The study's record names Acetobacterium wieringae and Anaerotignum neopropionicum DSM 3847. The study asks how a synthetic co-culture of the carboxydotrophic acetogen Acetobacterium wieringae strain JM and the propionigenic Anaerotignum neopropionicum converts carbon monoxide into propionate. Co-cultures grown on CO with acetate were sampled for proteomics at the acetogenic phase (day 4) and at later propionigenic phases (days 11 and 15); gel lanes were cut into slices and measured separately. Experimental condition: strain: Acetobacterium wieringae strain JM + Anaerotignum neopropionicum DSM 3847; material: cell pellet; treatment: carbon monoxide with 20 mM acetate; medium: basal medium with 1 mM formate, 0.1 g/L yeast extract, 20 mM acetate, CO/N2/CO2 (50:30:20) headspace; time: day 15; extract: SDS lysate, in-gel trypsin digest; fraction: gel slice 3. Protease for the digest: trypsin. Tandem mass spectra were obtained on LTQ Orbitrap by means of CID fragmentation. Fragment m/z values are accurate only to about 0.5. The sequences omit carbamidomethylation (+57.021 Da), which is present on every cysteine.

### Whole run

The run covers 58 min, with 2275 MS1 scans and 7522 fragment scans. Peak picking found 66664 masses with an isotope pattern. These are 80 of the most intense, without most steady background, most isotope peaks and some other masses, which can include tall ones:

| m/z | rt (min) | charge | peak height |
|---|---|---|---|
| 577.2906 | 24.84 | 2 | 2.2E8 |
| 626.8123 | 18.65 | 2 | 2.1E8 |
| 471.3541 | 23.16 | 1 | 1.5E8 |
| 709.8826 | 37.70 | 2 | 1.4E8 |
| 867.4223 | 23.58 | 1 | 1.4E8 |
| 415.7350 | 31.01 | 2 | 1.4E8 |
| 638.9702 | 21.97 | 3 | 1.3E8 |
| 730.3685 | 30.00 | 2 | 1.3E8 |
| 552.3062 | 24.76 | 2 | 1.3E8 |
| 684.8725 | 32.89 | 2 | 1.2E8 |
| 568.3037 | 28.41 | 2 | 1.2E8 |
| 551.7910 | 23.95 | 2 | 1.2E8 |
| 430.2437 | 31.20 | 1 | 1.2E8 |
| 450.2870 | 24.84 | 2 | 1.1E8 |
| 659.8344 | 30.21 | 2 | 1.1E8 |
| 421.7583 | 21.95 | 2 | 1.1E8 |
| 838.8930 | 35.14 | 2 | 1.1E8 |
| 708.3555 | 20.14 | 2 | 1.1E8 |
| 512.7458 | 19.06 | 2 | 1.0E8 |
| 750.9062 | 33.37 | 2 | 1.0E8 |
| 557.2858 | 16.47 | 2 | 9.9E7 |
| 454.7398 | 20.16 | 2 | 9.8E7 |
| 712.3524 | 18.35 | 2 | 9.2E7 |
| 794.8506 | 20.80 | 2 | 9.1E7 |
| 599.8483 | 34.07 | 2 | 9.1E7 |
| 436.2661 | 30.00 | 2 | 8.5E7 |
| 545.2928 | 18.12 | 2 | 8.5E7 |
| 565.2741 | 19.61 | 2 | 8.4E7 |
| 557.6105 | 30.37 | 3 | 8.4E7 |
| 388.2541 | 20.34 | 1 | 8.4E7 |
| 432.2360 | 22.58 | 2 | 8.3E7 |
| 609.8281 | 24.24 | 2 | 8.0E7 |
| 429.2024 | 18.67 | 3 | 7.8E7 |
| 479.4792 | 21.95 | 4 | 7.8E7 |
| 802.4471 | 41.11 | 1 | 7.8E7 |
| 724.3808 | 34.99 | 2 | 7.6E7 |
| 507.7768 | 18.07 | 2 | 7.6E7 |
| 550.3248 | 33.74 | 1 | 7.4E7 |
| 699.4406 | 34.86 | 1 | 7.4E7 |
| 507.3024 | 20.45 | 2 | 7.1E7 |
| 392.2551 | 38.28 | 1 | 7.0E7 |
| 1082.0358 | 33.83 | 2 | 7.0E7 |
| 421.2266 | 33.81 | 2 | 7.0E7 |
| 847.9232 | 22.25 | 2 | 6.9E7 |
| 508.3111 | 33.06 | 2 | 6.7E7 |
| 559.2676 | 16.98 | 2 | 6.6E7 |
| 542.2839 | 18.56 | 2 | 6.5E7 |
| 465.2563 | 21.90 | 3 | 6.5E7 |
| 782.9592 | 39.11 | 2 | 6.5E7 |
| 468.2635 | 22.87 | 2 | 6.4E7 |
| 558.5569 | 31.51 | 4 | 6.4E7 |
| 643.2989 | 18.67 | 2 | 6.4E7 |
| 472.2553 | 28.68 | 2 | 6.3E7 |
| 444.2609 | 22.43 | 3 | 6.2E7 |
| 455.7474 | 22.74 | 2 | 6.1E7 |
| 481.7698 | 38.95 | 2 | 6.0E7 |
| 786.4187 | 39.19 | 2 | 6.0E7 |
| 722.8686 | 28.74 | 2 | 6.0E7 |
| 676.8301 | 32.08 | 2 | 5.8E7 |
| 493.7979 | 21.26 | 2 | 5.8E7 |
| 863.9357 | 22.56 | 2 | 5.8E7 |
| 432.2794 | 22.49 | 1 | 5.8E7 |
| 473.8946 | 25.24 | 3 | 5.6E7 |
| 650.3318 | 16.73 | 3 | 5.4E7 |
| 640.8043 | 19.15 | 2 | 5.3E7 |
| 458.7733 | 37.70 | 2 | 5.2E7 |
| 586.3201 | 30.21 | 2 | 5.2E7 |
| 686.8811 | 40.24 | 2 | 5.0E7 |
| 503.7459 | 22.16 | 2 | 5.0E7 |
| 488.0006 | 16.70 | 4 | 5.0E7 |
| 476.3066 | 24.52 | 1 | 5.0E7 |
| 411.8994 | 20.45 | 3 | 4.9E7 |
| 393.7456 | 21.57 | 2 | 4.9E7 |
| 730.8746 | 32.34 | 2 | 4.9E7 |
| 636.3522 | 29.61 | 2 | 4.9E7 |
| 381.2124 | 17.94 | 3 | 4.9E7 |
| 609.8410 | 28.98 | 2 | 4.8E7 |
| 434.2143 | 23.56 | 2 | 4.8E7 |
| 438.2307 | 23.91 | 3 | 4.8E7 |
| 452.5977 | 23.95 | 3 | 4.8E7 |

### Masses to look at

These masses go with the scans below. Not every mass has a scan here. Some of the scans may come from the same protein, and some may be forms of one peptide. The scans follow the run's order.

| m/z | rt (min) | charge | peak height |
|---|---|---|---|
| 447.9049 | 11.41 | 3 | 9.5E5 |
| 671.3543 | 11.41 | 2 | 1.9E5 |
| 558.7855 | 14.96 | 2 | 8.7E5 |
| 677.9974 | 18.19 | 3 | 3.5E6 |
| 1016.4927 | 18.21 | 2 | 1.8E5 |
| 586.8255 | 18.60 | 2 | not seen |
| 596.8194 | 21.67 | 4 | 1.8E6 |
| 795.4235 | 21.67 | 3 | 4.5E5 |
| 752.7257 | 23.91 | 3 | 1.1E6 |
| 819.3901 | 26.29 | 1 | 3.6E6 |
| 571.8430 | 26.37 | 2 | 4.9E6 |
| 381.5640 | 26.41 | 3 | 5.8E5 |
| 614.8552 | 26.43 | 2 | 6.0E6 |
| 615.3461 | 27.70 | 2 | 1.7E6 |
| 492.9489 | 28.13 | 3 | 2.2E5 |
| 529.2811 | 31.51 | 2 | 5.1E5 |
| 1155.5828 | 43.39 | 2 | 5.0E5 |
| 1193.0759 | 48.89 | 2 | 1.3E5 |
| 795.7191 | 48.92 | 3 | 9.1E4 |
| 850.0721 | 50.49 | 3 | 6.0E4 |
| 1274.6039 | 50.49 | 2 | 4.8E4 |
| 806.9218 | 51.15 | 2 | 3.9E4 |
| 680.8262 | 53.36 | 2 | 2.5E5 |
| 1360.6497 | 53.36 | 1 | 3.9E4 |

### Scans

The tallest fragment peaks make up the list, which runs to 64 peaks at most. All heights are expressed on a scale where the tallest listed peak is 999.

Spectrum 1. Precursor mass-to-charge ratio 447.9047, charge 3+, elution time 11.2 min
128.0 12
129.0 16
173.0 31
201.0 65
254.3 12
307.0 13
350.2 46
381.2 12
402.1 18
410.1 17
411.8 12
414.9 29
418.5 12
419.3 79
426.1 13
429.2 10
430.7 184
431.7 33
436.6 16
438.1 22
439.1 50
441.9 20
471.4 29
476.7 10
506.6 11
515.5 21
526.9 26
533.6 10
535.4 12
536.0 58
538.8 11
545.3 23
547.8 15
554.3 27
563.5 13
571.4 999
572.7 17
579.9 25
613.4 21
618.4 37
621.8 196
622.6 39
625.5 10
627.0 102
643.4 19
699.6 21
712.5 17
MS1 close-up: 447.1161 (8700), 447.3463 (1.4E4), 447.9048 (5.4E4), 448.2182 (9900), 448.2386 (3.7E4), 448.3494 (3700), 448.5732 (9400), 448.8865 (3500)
Ions assigned: y5 545.3, y7 2+ 350.2, y9 2+ 471.4, y10 2+ 536.0, y11 2+ 571.4, y12 2+ 621.8
Putative peptide: VTAEKNPGDVSPK [99%]
Source protein: Carbonic anhydrase (mtcA2, A0A1F2PID2, Acetobacterium wieringae)

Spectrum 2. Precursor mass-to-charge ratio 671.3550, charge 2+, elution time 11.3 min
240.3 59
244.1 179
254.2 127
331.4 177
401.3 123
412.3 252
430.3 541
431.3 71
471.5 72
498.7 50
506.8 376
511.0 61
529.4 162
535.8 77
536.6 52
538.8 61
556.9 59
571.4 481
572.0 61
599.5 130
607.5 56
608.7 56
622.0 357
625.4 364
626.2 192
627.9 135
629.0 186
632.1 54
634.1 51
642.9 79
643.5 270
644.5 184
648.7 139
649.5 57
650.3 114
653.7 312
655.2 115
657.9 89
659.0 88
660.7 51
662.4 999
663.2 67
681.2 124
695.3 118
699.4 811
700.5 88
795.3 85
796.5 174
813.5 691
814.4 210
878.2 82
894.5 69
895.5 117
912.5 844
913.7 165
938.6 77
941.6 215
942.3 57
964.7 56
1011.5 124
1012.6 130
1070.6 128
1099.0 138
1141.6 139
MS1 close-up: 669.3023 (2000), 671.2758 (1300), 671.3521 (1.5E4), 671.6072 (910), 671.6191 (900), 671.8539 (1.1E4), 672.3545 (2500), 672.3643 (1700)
Same neutral mass as scan 1, in a different charge state and at about the same time. Recurring here: scan 1's y9 2+, y10 2+, y11 2+ and y12 2+.
Ions assigned: y3 331.4, y4 430.3, y7 699.4, y8 813.5, y9 941.6, y9 2+ 471.5, y10 1070.6, y10 2+ 535.8, y11 1141.6, y11 2+ 571.4, y12 2+ 622.0, b4 401.3, b5 529.4, b6 643.5, b9 912.5, b10 1011.5, y4-H2O 412.3, b3-H2O 254.2, b6-H2O 625.4, b9-H2O 894.5, b9-NH3 895.5, y2 or a3 244.1, precursor-H2O 2+ 662.4, y4 isotope 431.3, b6-H2O isotope 626.2, y7 isotope 700.5, y8 isotope 814.4
Putative peptide: VTAEKNPGDVSPK [99%]
Source protein: Carbonic anhydrase (mtcA2, A0A1F2PID2, Acetobacterium wieringae)

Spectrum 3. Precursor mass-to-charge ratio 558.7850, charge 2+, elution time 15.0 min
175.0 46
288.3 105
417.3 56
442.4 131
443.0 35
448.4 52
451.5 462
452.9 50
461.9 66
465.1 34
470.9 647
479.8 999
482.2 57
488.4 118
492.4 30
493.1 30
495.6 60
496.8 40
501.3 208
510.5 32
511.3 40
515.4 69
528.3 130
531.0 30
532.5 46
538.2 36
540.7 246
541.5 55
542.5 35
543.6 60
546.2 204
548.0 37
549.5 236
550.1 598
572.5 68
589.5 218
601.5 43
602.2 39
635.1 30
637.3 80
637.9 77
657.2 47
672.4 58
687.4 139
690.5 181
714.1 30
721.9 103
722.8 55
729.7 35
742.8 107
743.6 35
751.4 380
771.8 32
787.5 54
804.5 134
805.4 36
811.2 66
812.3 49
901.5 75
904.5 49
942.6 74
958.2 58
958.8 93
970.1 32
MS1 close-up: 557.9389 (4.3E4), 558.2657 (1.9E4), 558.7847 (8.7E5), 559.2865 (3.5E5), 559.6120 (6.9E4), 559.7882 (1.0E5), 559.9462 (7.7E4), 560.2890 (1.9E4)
Ions assigned: y2 288.3, y3 417.3, y4 488.4, y5 589.5, y6 690.5, y7 804.5, y8 901.5, y8 2+ 451.5, y9 2+ 479.8, y10 2+ 515.4, b6 528.3, b10 942.6, y5-NH3 572.5, y7-NH3 787.5, y8-H2O 2+ 442.4, y9-H2O 2+ 470.9, b6-NH3 511.3, precursor-H2O 2+ 550.1, y7 isotope 805.4
Putative peptide: SAGPNTTAEIR [99%]
Source protein: Peptidase C1A papain C-terminal domain-containing protein (FXB42_02615, A0A5D0WXY4, Acetobacterium wieringae)

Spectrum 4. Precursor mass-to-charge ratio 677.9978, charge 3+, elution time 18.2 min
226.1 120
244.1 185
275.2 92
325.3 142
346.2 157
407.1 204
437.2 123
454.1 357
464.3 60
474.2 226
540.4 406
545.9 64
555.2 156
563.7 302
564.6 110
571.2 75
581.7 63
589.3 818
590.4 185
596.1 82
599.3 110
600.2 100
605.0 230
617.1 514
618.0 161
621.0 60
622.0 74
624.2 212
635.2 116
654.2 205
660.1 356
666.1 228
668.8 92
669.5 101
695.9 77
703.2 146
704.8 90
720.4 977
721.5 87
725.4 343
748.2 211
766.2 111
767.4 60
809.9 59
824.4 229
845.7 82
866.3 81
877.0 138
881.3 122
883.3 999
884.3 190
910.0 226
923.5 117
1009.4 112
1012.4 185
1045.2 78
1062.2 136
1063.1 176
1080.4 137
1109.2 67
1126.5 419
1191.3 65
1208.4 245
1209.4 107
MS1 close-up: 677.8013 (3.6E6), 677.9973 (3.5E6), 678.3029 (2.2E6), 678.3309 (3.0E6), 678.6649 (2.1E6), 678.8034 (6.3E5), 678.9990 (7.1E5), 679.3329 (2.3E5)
Ions assigned: y4 464.3, y5 624.2, y6 725.4, y8 923.5, y15 2+ 809.9, y15 3+ 540.4, y16 2+ 845.7, y17 2+ 910.0, b6 599.3, b11 2+ 555.2, b13 2+ 654.2, b14 2+ 704.8, y2-H2O 244.1, b5-NH3 454.1, b14-H2O 2+ 695.9, b17-H2O 2+ 877.0, a6 571.2, y11 2+ or b12 2+ 605.0, y7 or b8 824.4, y11 or b12 1208.4
Putative peptide: NVEAGQKPDAVVVTCSDSR [99%]
Source protein: Carbonic anhydrase (mtcA2, A0A1F2PID2, Acetobacterium wieringae)

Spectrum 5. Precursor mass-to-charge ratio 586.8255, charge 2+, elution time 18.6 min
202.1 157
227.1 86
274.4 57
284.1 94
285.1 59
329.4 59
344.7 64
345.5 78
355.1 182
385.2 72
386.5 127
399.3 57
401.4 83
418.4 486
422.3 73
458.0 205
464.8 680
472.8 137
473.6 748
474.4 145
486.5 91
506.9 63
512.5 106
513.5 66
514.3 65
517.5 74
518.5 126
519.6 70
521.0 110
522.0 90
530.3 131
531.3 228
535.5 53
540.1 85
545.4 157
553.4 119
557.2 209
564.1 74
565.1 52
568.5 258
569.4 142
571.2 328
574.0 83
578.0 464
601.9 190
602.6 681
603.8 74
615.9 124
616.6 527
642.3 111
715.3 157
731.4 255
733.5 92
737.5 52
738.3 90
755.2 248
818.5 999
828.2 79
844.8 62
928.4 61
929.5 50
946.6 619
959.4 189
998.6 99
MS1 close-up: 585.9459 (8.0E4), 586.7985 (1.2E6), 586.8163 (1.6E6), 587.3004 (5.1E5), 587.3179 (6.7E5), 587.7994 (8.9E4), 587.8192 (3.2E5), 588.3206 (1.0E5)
Ions assigned: y3 418.4, y4 531.3, y5 602.6, y6 731.4, y7 818.5, y8 946.6, y8 2+ 473.6, y9 2+ 530.3, b2 227.1, b3 355.1, b5 571.2, b6 642.3, b9 998.6, y8-H2O 928.4, b5-H2O 553.4, b7-H2O 737.5, b7-NH3 738.3, precursor-H2O 2+ 578.0, y5 isotope 603.8
Putative peptide: ILQSEAINER [90%]
Source protein: Carbonic anhydrase (mtcA2, A0A1F2PID2, Acetobacterium wieringae)

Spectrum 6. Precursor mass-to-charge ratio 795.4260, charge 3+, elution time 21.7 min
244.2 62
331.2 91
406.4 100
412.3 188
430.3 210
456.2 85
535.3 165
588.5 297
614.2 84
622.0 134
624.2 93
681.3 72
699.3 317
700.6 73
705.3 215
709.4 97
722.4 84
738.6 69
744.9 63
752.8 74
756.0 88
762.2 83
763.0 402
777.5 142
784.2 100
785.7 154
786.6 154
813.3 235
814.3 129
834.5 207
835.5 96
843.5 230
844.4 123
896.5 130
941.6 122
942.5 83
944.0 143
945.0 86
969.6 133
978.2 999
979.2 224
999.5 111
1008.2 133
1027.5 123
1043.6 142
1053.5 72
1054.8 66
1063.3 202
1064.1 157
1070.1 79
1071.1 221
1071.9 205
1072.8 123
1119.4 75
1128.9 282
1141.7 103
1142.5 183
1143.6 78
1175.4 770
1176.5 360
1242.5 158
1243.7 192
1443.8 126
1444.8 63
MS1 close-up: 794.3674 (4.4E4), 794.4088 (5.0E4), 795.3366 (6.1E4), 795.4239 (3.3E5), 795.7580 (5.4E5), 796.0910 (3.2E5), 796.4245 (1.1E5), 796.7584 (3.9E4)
Against scan 2, the neutral mass is about 1042.56 Da heavier. Recurring here: scan 2's y3, y4, y7, y8, y9 and y12 2+. Moved by the same mass: that scan's b4 to 1443.8 (b13 here).
Ions assigned: y2 244.2, y3 331.2, y4 430.3, y7 699.3, y8 813.3, y9 941.6, y12 1242.5, y12 2+ 622.0, y14 2+ 744.9, y18 2+ 944.0, y19 2+ 1008.2, y21 2+ 1128.9, y21 3+ 752.8, b8 896.5, b9 1043.6, b10 1142.5, b11 1243.7, b13 1443.8, b13 2+ 722.4, b14 2+ 786.6, b15 2+ 843.5, b18 2+ 978.2, b19 2+ 1027.5, b20 2+ 1071.1, y7-H2O 681.3, y10-NH3 1053.5, b14-H2O 2+ 777.5, b15-H2O 2+ 834.5, y8 isotope 814.3, y9 isotope 942.5, b10 isotope 1143.6, b13 isotope 1444.8
Putative peptide: KLQQGNQVFVTAEKNPGDVSPK [99%]
Source protein: Carbonic anhydrase (mtcA2, A0A1F2PID2, Acetobacterium wieringae)

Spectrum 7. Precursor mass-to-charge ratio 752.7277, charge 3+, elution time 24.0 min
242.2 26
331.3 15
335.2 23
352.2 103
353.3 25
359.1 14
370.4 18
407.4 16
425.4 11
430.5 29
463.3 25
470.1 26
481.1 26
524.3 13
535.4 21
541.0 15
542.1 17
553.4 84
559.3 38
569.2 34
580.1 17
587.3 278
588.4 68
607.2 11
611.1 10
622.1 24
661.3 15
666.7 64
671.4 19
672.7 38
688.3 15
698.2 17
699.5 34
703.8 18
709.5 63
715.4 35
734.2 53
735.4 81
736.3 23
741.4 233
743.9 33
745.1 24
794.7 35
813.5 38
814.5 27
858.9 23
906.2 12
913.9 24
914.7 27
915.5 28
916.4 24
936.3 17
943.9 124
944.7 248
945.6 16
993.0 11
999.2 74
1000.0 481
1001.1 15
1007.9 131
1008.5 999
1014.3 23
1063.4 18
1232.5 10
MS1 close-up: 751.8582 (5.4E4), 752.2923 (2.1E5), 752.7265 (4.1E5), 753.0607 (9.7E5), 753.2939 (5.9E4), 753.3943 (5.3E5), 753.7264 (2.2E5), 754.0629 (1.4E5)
Relative to scan 6, the neutral mass is about 128.09 Da lighter. Recurring here: that scan's y4, y7, y8, y12 2+ and y18 2+.
Ions assigned: y4 430.5, y7 699.5, y8 813.5, y12 2+ 622.1, y15 2+ 794.7, y18 2+ 943.9, b2 242.2, b3-H2O or y10-NH3 3+ 352.2
Putative peptide: LQQGNQVFVTAEKNPGDVSPK [99%]
Source protein: Carbonic anhydrase (mtcA2, A0A1F2PID2, Acetobacterium wieringae)

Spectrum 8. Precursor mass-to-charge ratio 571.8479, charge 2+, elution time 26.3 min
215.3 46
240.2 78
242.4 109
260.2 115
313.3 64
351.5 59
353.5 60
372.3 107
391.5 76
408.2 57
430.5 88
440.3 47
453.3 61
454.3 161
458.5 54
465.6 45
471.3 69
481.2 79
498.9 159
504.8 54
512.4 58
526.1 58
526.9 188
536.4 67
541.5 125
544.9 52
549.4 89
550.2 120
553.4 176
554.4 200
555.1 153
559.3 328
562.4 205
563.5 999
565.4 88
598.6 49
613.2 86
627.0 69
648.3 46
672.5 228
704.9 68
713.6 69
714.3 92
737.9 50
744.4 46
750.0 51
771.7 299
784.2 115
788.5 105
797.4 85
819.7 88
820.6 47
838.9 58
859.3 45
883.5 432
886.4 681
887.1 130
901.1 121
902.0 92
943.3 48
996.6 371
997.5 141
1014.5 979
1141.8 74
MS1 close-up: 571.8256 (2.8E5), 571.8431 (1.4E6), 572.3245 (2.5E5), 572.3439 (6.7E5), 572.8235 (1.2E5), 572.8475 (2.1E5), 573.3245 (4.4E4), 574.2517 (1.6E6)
Ions assigned: y2 260.2, y4 430.5, y5 559.3, y6 672.5, y7 771.7, y8 886.4, y9 1014.5, b3 372.3, b4 471.3, b7 784.2, b8 883.5, b9 996.6, b2-NH3 240.2, b4-H2O 453.3, b4-NH3 454.3, b9 2+ or y9-H2O 2+ 498.9, b9 isotope 997.5
Putative peptide: KQDVIEAVIK [90%]
Source protein: Carbonic anhydrase (mtcA2, A0A1F2PID2, Acetobacterium wieringae)

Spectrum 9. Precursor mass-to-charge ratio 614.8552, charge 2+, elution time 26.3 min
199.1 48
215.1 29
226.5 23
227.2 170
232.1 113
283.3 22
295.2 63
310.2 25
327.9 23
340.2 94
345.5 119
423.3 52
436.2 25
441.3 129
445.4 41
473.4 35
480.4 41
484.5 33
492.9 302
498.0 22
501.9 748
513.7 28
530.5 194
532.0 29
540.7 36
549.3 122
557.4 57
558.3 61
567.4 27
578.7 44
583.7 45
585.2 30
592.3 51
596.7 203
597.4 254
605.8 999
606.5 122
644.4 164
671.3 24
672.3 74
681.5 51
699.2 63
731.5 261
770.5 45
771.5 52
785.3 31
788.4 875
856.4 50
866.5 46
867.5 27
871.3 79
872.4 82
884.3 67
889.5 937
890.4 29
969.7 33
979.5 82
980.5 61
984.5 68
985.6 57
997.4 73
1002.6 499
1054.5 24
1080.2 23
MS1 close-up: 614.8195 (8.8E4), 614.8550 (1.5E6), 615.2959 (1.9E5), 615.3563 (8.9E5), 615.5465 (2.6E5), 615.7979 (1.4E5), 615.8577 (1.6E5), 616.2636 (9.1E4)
Ions assigned: y2 232.1, y3 345.5, y4 473.4, y5 530.5, y6 644.4, y7 731.5, y8 788.4, y9 889.5, y10 1002.6, y10 2+ 501.9, b2 227.2, b3 340.2, b4 441.3, b11 1054.5, y2-NH3 215.1, y8-H2O 770.5, y9-NH3 872.4, y10-H2O 984.5, y10-H2O 2+ 492.9, y11-H2O 2+ 549.3, b4-H2O 423.3, b5-H2O 480.4, b6-H2O 567.4, b7-H2O 681.5, b9-H2O 866.5, b10-H2O 979.5, a2 199.1, a6 557.4, precursor-H2O 2+ 605.8, y9 isotope 890.4
Putative peptide: ILLTGSNGQLGR [99%]
Source protein: dTDP-4-dehydrorhamnose reductase (rfbD, A0ABY6HI20, Acetobacterium wieringae)

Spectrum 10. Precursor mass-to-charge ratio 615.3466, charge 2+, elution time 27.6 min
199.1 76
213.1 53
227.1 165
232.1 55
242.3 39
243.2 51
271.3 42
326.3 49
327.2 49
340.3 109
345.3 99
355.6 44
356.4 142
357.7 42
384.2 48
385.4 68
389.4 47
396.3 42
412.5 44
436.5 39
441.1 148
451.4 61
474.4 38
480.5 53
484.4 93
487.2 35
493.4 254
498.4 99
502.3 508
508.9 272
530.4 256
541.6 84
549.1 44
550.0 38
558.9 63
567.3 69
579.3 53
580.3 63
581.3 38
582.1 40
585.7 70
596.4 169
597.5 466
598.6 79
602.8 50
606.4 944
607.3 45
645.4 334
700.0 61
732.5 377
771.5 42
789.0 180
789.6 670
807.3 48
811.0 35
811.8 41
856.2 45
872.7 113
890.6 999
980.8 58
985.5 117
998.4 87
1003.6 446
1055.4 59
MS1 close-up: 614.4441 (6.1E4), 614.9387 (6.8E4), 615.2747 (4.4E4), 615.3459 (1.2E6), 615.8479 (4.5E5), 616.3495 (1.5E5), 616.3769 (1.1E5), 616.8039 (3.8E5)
Against scan 9, the neutral mass is about 0.98 Da heavier. The peaks in common include that scan's b2, b3, b4, y2, y3, y5 and y10 2+.
Ions assigned: y2 232.1, y3 345.3, y5 530.4, y6 645.4, y7 732.5, y8 789.6, y9 890.6, y10 1003.6, y10 2+ 502.3, y11 2+ 558.9, b2 227.1, b3 340.3, b4 441.1, b5 498.4, b10 998.4, y3-H2O 327.2, y8-H2O 771.5, y10-H2O 985.5, y10-H2O 2+ 493.4, b5-H2O 480.5, b6-H2O 567.3, precursor-H2O 2+ 606.4
Putative peptide: ILLTGSN[+0.9840]GQLGR [99%]
Source protein: dTDP-4-dehydrorhamnose reductase (rfbD, A0ABY6HI20, Acetobacterium wieringae)

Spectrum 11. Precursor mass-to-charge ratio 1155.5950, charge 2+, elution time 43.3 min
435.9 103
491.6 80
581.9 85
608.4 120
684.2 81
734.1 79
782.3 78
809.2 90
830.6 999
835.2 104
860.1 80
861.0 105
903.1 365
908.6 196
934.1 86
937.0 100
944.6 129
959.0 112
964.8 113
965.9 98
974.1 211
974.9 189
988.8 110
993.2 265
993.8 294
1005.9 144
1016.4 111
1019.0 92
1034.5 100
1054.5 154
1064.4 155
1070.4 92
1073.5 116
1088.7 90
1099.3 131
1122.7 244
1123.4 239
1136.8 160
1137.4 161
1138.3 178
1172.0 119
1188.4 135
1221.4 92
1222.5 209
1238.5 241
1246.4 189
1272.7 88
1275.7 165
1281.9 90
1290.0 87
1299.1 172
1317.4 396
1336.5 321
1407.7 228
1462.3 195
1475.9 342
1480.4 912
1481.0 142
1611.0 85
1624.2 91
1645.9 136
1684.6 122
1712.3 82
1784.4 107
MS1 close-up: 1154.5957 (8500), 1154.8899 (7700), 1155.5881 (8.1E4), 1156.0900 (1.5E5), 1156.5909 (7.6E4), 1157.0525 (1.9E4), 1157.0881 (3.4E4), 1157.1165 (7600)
Ions assigned: y8 830.6, y9 993.2, y10 1064.4, y12 1222.5, y13 1336.5, y14 1407.7, y20 2+ 1034.5, b8 903.1, b9 974.1, b12 1246.4, b13 1317.4, b14 1480.4, b10-H2O 1070.4
Putative peptide: EIAEAIEFANASAYPELSSAVK [90%]
Source protein: Thiamine pyrophosphate-dependent dehydrogenase E1 component subunit alpha (FXB42_03960, A0A5D0WU80, Acetobacterium wieringae)

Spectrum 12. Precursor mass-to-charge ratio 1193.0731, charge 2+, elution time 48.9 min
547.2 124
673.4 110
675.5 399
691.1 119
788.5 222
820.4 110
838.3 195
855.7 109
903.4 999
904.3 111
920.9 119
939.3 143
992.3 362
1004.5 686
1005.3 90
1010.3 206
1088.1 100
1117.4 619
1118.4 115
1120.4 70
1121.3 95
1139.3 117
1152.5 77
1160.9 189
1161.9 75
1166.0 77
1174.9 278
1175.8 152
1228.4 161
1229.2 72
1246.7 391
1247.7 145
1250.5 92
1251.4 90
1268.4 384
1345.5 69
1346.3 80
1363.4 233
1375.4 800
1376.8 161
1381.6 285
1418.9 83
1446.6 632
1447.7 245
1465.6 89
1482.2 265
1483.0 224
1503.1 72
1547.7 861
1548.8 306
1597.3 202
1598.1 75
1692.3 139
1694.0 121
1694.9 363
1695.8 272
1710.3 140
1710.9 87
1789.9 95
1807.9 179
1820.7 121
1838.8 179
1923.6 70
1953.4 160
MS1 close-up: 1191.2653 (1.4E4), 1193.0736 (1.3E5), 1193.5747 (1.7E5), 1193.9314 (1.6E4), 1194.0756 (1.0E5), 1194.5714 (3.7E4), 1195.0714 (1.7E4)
Ions assigned: y5 547.2, y6 675.5, y7 788.5, y8 903.4, y9 1004.5, y10 1117.4, y11 1246.7, y12 1375.4, y13 1446.6, y14 1547.7, y15 1694.9, y16 1807.9, b6 691.1, b7 838.3, b8 939.3, b9 1010.3, b10 1139.3, b11 1268.4, b12 1381.6, b15 1710.9, b16 1838.8, y16-H2O 1789.9, b6-H2O 673.4, b7-H2O 820.4, b9-H2O 992.3, b10-H2O 1121.3, b11-H2O 1250.5, b12-H2O 1363.4, b16-H2O 1820.7, y8 isotope 904.3, y10 isotope 1118.4, y11 isotope 1247.7, b11-H2O isotope 1251.4, y13 isotope 1447.7, y14 isotope 1548.8, y15 isotope 1695.8
Putative peptide: M[+15.9949]LDSDLFTAEELTDLQDSVVK [99%]
Source protein: Thiamine pyrophosphate-dependent dehydrogenase E1 component subunit alpha (FXB42_03960, A0A5D0WU80, Acetobacterium wieringae)

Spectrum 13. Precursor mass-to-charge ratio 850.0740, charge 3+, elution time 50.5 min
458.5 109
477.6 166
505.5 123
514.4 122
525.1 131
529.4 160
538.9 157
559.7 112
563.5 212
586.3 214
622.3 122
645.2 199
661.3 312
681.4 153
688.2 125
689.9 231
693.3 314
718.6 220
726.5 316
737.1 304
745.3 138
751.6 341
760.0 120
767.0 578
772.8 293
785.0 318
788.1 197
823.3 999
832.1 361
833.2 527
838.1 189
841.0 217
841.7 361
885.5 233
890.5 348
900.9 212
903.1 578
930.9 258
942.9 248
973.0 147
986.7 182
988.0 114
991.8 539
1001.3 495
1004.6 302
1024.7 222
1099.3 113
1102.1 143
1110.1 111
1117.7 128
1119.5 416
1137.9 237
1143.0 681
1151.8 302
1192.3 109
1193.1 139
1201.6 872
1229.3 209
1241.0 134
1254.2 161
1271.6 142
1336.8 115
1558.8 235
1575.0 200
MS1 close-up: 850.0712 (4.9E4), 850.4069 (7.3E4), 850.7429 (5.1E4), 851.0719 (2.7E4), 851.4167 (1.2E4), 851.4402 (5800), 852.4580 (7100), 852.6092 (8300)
Compared with scan 12, this peptide measures about 163.07 Da heavier. Recurring here: that scan's y8, y9 and y10.
Ions assigned: y8 903.1, y9 1004.6, y10 1117.7, y12 2+ 688.2, y20 2+ 1119.5, y21 2+ 1193.1, b4 538.9, b13 2+ 772.8, b14 2+ 823.3, b20 2+ 1151.8, b21 2+ 1201.6, b20-H2O 2+ 1143.0, b8 or b17 2+ 1001.3
Putative peptide: YM[+15.9949]LDSDLFTAEELTDLQDSVVK [90%]
Source protein: Thiamine pyrophosphate-dependent dehydrogenase E1 component subunit alpha (FXB42_03960, A0A5D0WU80, Acetobacterium wieringae)

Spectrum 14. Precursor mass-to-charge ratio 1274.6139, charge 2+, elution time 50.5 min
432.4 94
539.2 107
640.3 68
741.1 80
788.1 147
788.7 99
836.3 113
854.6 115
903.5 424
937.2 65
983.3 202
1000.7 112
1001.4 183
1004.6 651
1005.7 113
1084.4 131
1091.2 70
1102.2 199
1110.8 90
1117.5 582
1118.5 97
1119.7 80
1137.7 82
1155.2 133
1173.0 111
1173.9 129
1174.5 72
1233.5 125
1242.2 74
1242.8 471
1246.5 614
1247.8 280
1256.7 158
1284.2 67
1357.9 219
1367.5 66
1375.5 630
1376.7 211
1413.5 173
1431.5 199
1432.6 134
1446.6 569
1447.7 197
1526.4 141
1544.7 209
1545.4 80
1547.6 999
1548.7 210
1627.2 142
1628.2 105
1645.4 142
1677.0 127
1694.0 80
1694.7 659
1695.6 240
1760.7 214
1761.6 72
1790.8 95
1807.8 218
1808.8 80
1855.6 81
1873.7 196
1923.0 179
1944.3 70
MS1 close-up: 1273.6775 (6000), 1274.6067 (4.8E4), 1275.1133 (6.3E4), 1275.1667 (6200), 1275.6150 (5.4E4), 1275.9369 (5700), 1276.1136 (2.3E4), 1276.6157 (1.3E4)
Same neutral mass as scan 13, in a different charge state and at about the same time. Recurring here: scan 13's b4, y8, y9 and y10.
Ions assigned: y4 432.4, y8 903.5, y9 1004.6, y10 1117.5, y11 1246.5, y12 1375.5, y13 1446.6, y14 1547.6, y15 1694.7, y16 1807.8, y17 1923.0, b4 539.2, b6 741.1, b8 1001.4, b9 1102.2, b12 1431.5, b13 1544.7, b14 1645.4, b15 1760.7, b16 1873.7, y16-NH3 1790.8, b7-H2O 836.3, b8-H2O 983.3, b9-H2O 1084.4, b11-H2O 1284.2, b12-H2O 1413.5, b16-H2O 1855.6, y9 isotope 1005.7, y10 isotope 1118.5, y12 isotope 1376.7, b12 isotope 1432.6, y13 isotope 1447.7, y14 isotope 1548.7, y15 isotope 1695.6, b15 isotope 1761.6, y16 isotope 1808.8
Putative peptide: YM[+15.9949]LDSDLFTAEELTDLQDSVVK [99%]
Source protein: Thiamine pyrophosphate-dependent dehydrogenase E1 component subunit alpha (FXB42_03960, A0A5D0WU80, Acetobacterium wieringae)

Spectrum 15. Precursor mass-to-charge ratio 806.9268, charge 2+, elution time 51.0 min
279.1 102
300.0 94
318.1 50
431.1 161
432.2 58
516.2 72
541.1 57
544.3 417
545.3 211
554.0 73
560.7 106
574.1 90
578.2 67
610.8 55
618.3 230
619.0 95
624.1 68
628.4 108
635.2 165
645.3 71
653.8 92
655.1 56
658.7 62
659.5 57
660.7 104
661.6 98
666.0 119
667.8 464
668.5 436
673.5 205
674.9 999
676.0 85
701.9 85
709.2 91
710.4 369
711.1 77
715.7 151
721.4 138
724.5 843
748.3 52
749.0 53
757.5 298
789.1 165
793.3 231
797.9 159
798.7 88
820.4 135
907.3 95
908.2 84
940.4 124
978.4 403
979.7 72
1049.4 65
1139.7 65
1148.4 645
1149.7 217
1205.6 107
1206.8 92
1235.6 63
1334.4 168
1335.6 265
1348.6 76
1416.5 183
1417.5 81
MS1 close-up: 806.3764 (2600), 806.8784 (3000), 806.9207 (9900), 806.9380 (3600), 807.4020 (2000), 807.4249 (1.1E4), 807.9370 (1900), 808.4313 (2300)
Ions assigned: y2 279.1, y5 578.2, y6 635.2, y8 793.3, y9 940.4, y13 1416.5, y14 2+ 757.5, b7 820.4, b8 907.3, b9 978.4, b11 1148.4, b12 1205.6, b13 1334.4, b13 2+ 667.8, b14 2+ 724.5, y14-H2O 2+ 748.3, b6-H2O 655.1, a6 645.3, precursor-H2O 2+ 797.9, b12 isotope 1206.8, y13 isotope 1417.5
Putative peptide: VPPEHIFSAGIGELF [99%]
Source protein: Carbonic anhydrase (mtcA2, A0A1F2PID2, Acetobacterium wieringae)

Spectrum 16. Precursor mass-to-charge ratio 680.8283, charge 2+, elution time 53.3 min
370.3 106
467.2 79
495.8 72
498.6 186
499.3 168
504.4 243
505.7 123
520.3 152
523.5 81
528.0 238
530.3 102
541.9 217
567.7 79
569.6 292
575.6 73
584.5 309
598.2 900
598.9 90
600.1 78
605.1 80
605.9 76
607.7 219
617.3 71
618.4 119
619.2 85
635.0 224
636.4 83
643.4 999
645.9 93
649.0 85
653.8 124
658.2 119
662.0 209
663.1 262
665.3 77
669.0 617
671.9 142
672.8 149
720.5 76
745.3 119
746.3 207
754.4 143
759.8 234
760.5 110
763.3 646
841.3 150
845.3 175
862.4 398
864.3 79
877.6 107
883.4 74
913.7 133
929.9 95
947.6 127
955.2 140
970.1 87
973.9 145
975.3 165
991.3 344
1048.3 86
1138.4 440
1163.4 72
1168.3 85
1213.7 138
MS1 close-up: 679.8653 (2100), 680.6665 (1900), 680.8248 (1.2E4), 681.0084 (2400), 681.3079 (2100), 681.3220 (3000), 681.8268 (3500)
Ions assigned: y3 370.3, y4 499.3, y5 598.2, y7 754.4, y8 841.3, b4 520.3, b7 763.3, b8 862.4, b9 991.3, b10 1138.4, b7-H2O 745.3, b7-NH3 746.3, b8-NH3 845.3, precursor-H2O 2+ 671.9
Putative peptide: YNLESGVVEFFG [99%]
Source protein: Carbonic anhydrase (mtcA2, A0A1F2PID2, Acetobacterium wieringae)

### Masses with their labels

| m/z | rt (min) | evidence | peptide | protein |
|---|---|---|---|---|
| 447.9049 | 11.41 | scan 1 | VTAEKNPGDVSPK | mtcA2 |
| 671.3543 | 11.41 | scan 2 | VTAEKNPGDVSPK | mtcA2 |
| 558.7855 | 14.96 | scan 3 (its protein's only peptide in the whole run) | SAGPNTTAEIR | Peptidase C1A papain C-terminal domain-containing protein (A0A5D0WXY4) (rests on one peptide) |
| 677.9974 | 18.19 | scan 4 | NVEAGQKPDAVVVTCSDSR | mtcA2 |
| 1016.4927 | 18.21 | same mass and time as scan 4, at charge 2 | NVEAGQKPDAVVVTCSDSR | mtcA2 |
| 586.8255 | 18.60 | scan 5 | ILQSEAINER | mtcA2 |
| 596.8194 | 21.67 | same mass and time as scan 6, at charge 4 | KLQQGNQVFVTAEKNPGDVSPK | mtcA2 |
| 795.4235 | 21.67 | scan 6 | KLQQGNQVFVTAEKNPGDVSPK | mtcA2 |
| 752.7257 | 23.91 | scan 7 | LQQGNQVFVTAEKNPGDVSPK | mtcA2 |
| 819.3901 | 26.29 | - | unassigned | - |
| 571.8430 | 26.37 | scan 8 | KQDVIEAVIK | mtcA2 |
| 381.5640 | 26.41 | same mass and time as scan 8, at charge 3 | KQDVIEAVIK | mtcA2 |
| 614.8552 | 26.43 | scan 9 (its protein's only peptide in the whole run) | ILLTGSNGQLGR | rfbD (rests on one peptide) |
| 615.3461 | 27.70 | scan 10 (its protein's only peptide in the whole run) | ILLTGSN[+0.9840]GQLGR | rfbD (rests on one peptide) |
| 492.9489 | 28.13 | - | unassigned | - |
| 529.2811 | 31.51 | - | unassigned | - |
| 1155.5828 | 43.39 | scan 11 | EIAEAIEFANASAYPELSSAVK | Thiamine pyrophosphate-dependent dehydrogenase E1 component subunit alpha (A0A5D0WU80) |
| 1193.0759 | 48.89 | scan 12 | M[+15.9949]LDSDLFTAEELTDLQDSVVK | Thiamine pyrophosphate-dependent dehydrogenase E1 component subunit alpha (A0A5D0WU80) |
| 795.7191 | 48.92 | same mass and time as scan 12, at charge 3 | M[+15.9949]LDSDLFTAEELTDLQDSVVK | Thiamine pyrophosphate-dependent dehydrogenase E1 component subunit alpha (A0A5D0WU80) |
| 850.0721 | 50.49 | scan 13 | YM[+15.9949]LDSDLFTAEELTDLQDSVVK | Thiamine pyrophosphate-dependent dehydrogenase E1 component subunit alpha (A0A5D0WU80) |
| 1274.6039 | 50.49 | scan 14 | YM[+15.9949]LDSDLFTAEELTDLQDSVVK | Thiamine pyrophosphate-dependent dehydrogenase E1 component subunit alpha (A0A5D0WU80) |
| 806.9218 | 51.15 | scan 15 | VPPEHIFSAGIGELF | mtcA2 |
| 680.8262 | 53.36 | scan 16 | YNLESGVVEFFG | mtcA2 |
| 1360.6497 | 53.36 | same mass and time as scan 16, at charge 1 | YNLESGVVEFFG | mtcA2 |

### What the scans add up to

- Scans 1, 2, 4, 5, 6, 7, 8, 15 and 16: 8 peptides of Carbonic anhydrase (mtcA2, A0A1F2PID2, Acetobacterium wieringae). These scans cover residues 5-36, 41-74, 158-167 and 180-191 of its 191 residues.
- Scans 11, 12, 13 and 14: 3 peptides of Thiamine pyrophosphate-dependent dehydrogenase E1 component subunit alpha (FXB42_03960, A0A5D0WU80, Acetobacterium wieringae). These scans cover residues 272-315 of its 328 residues.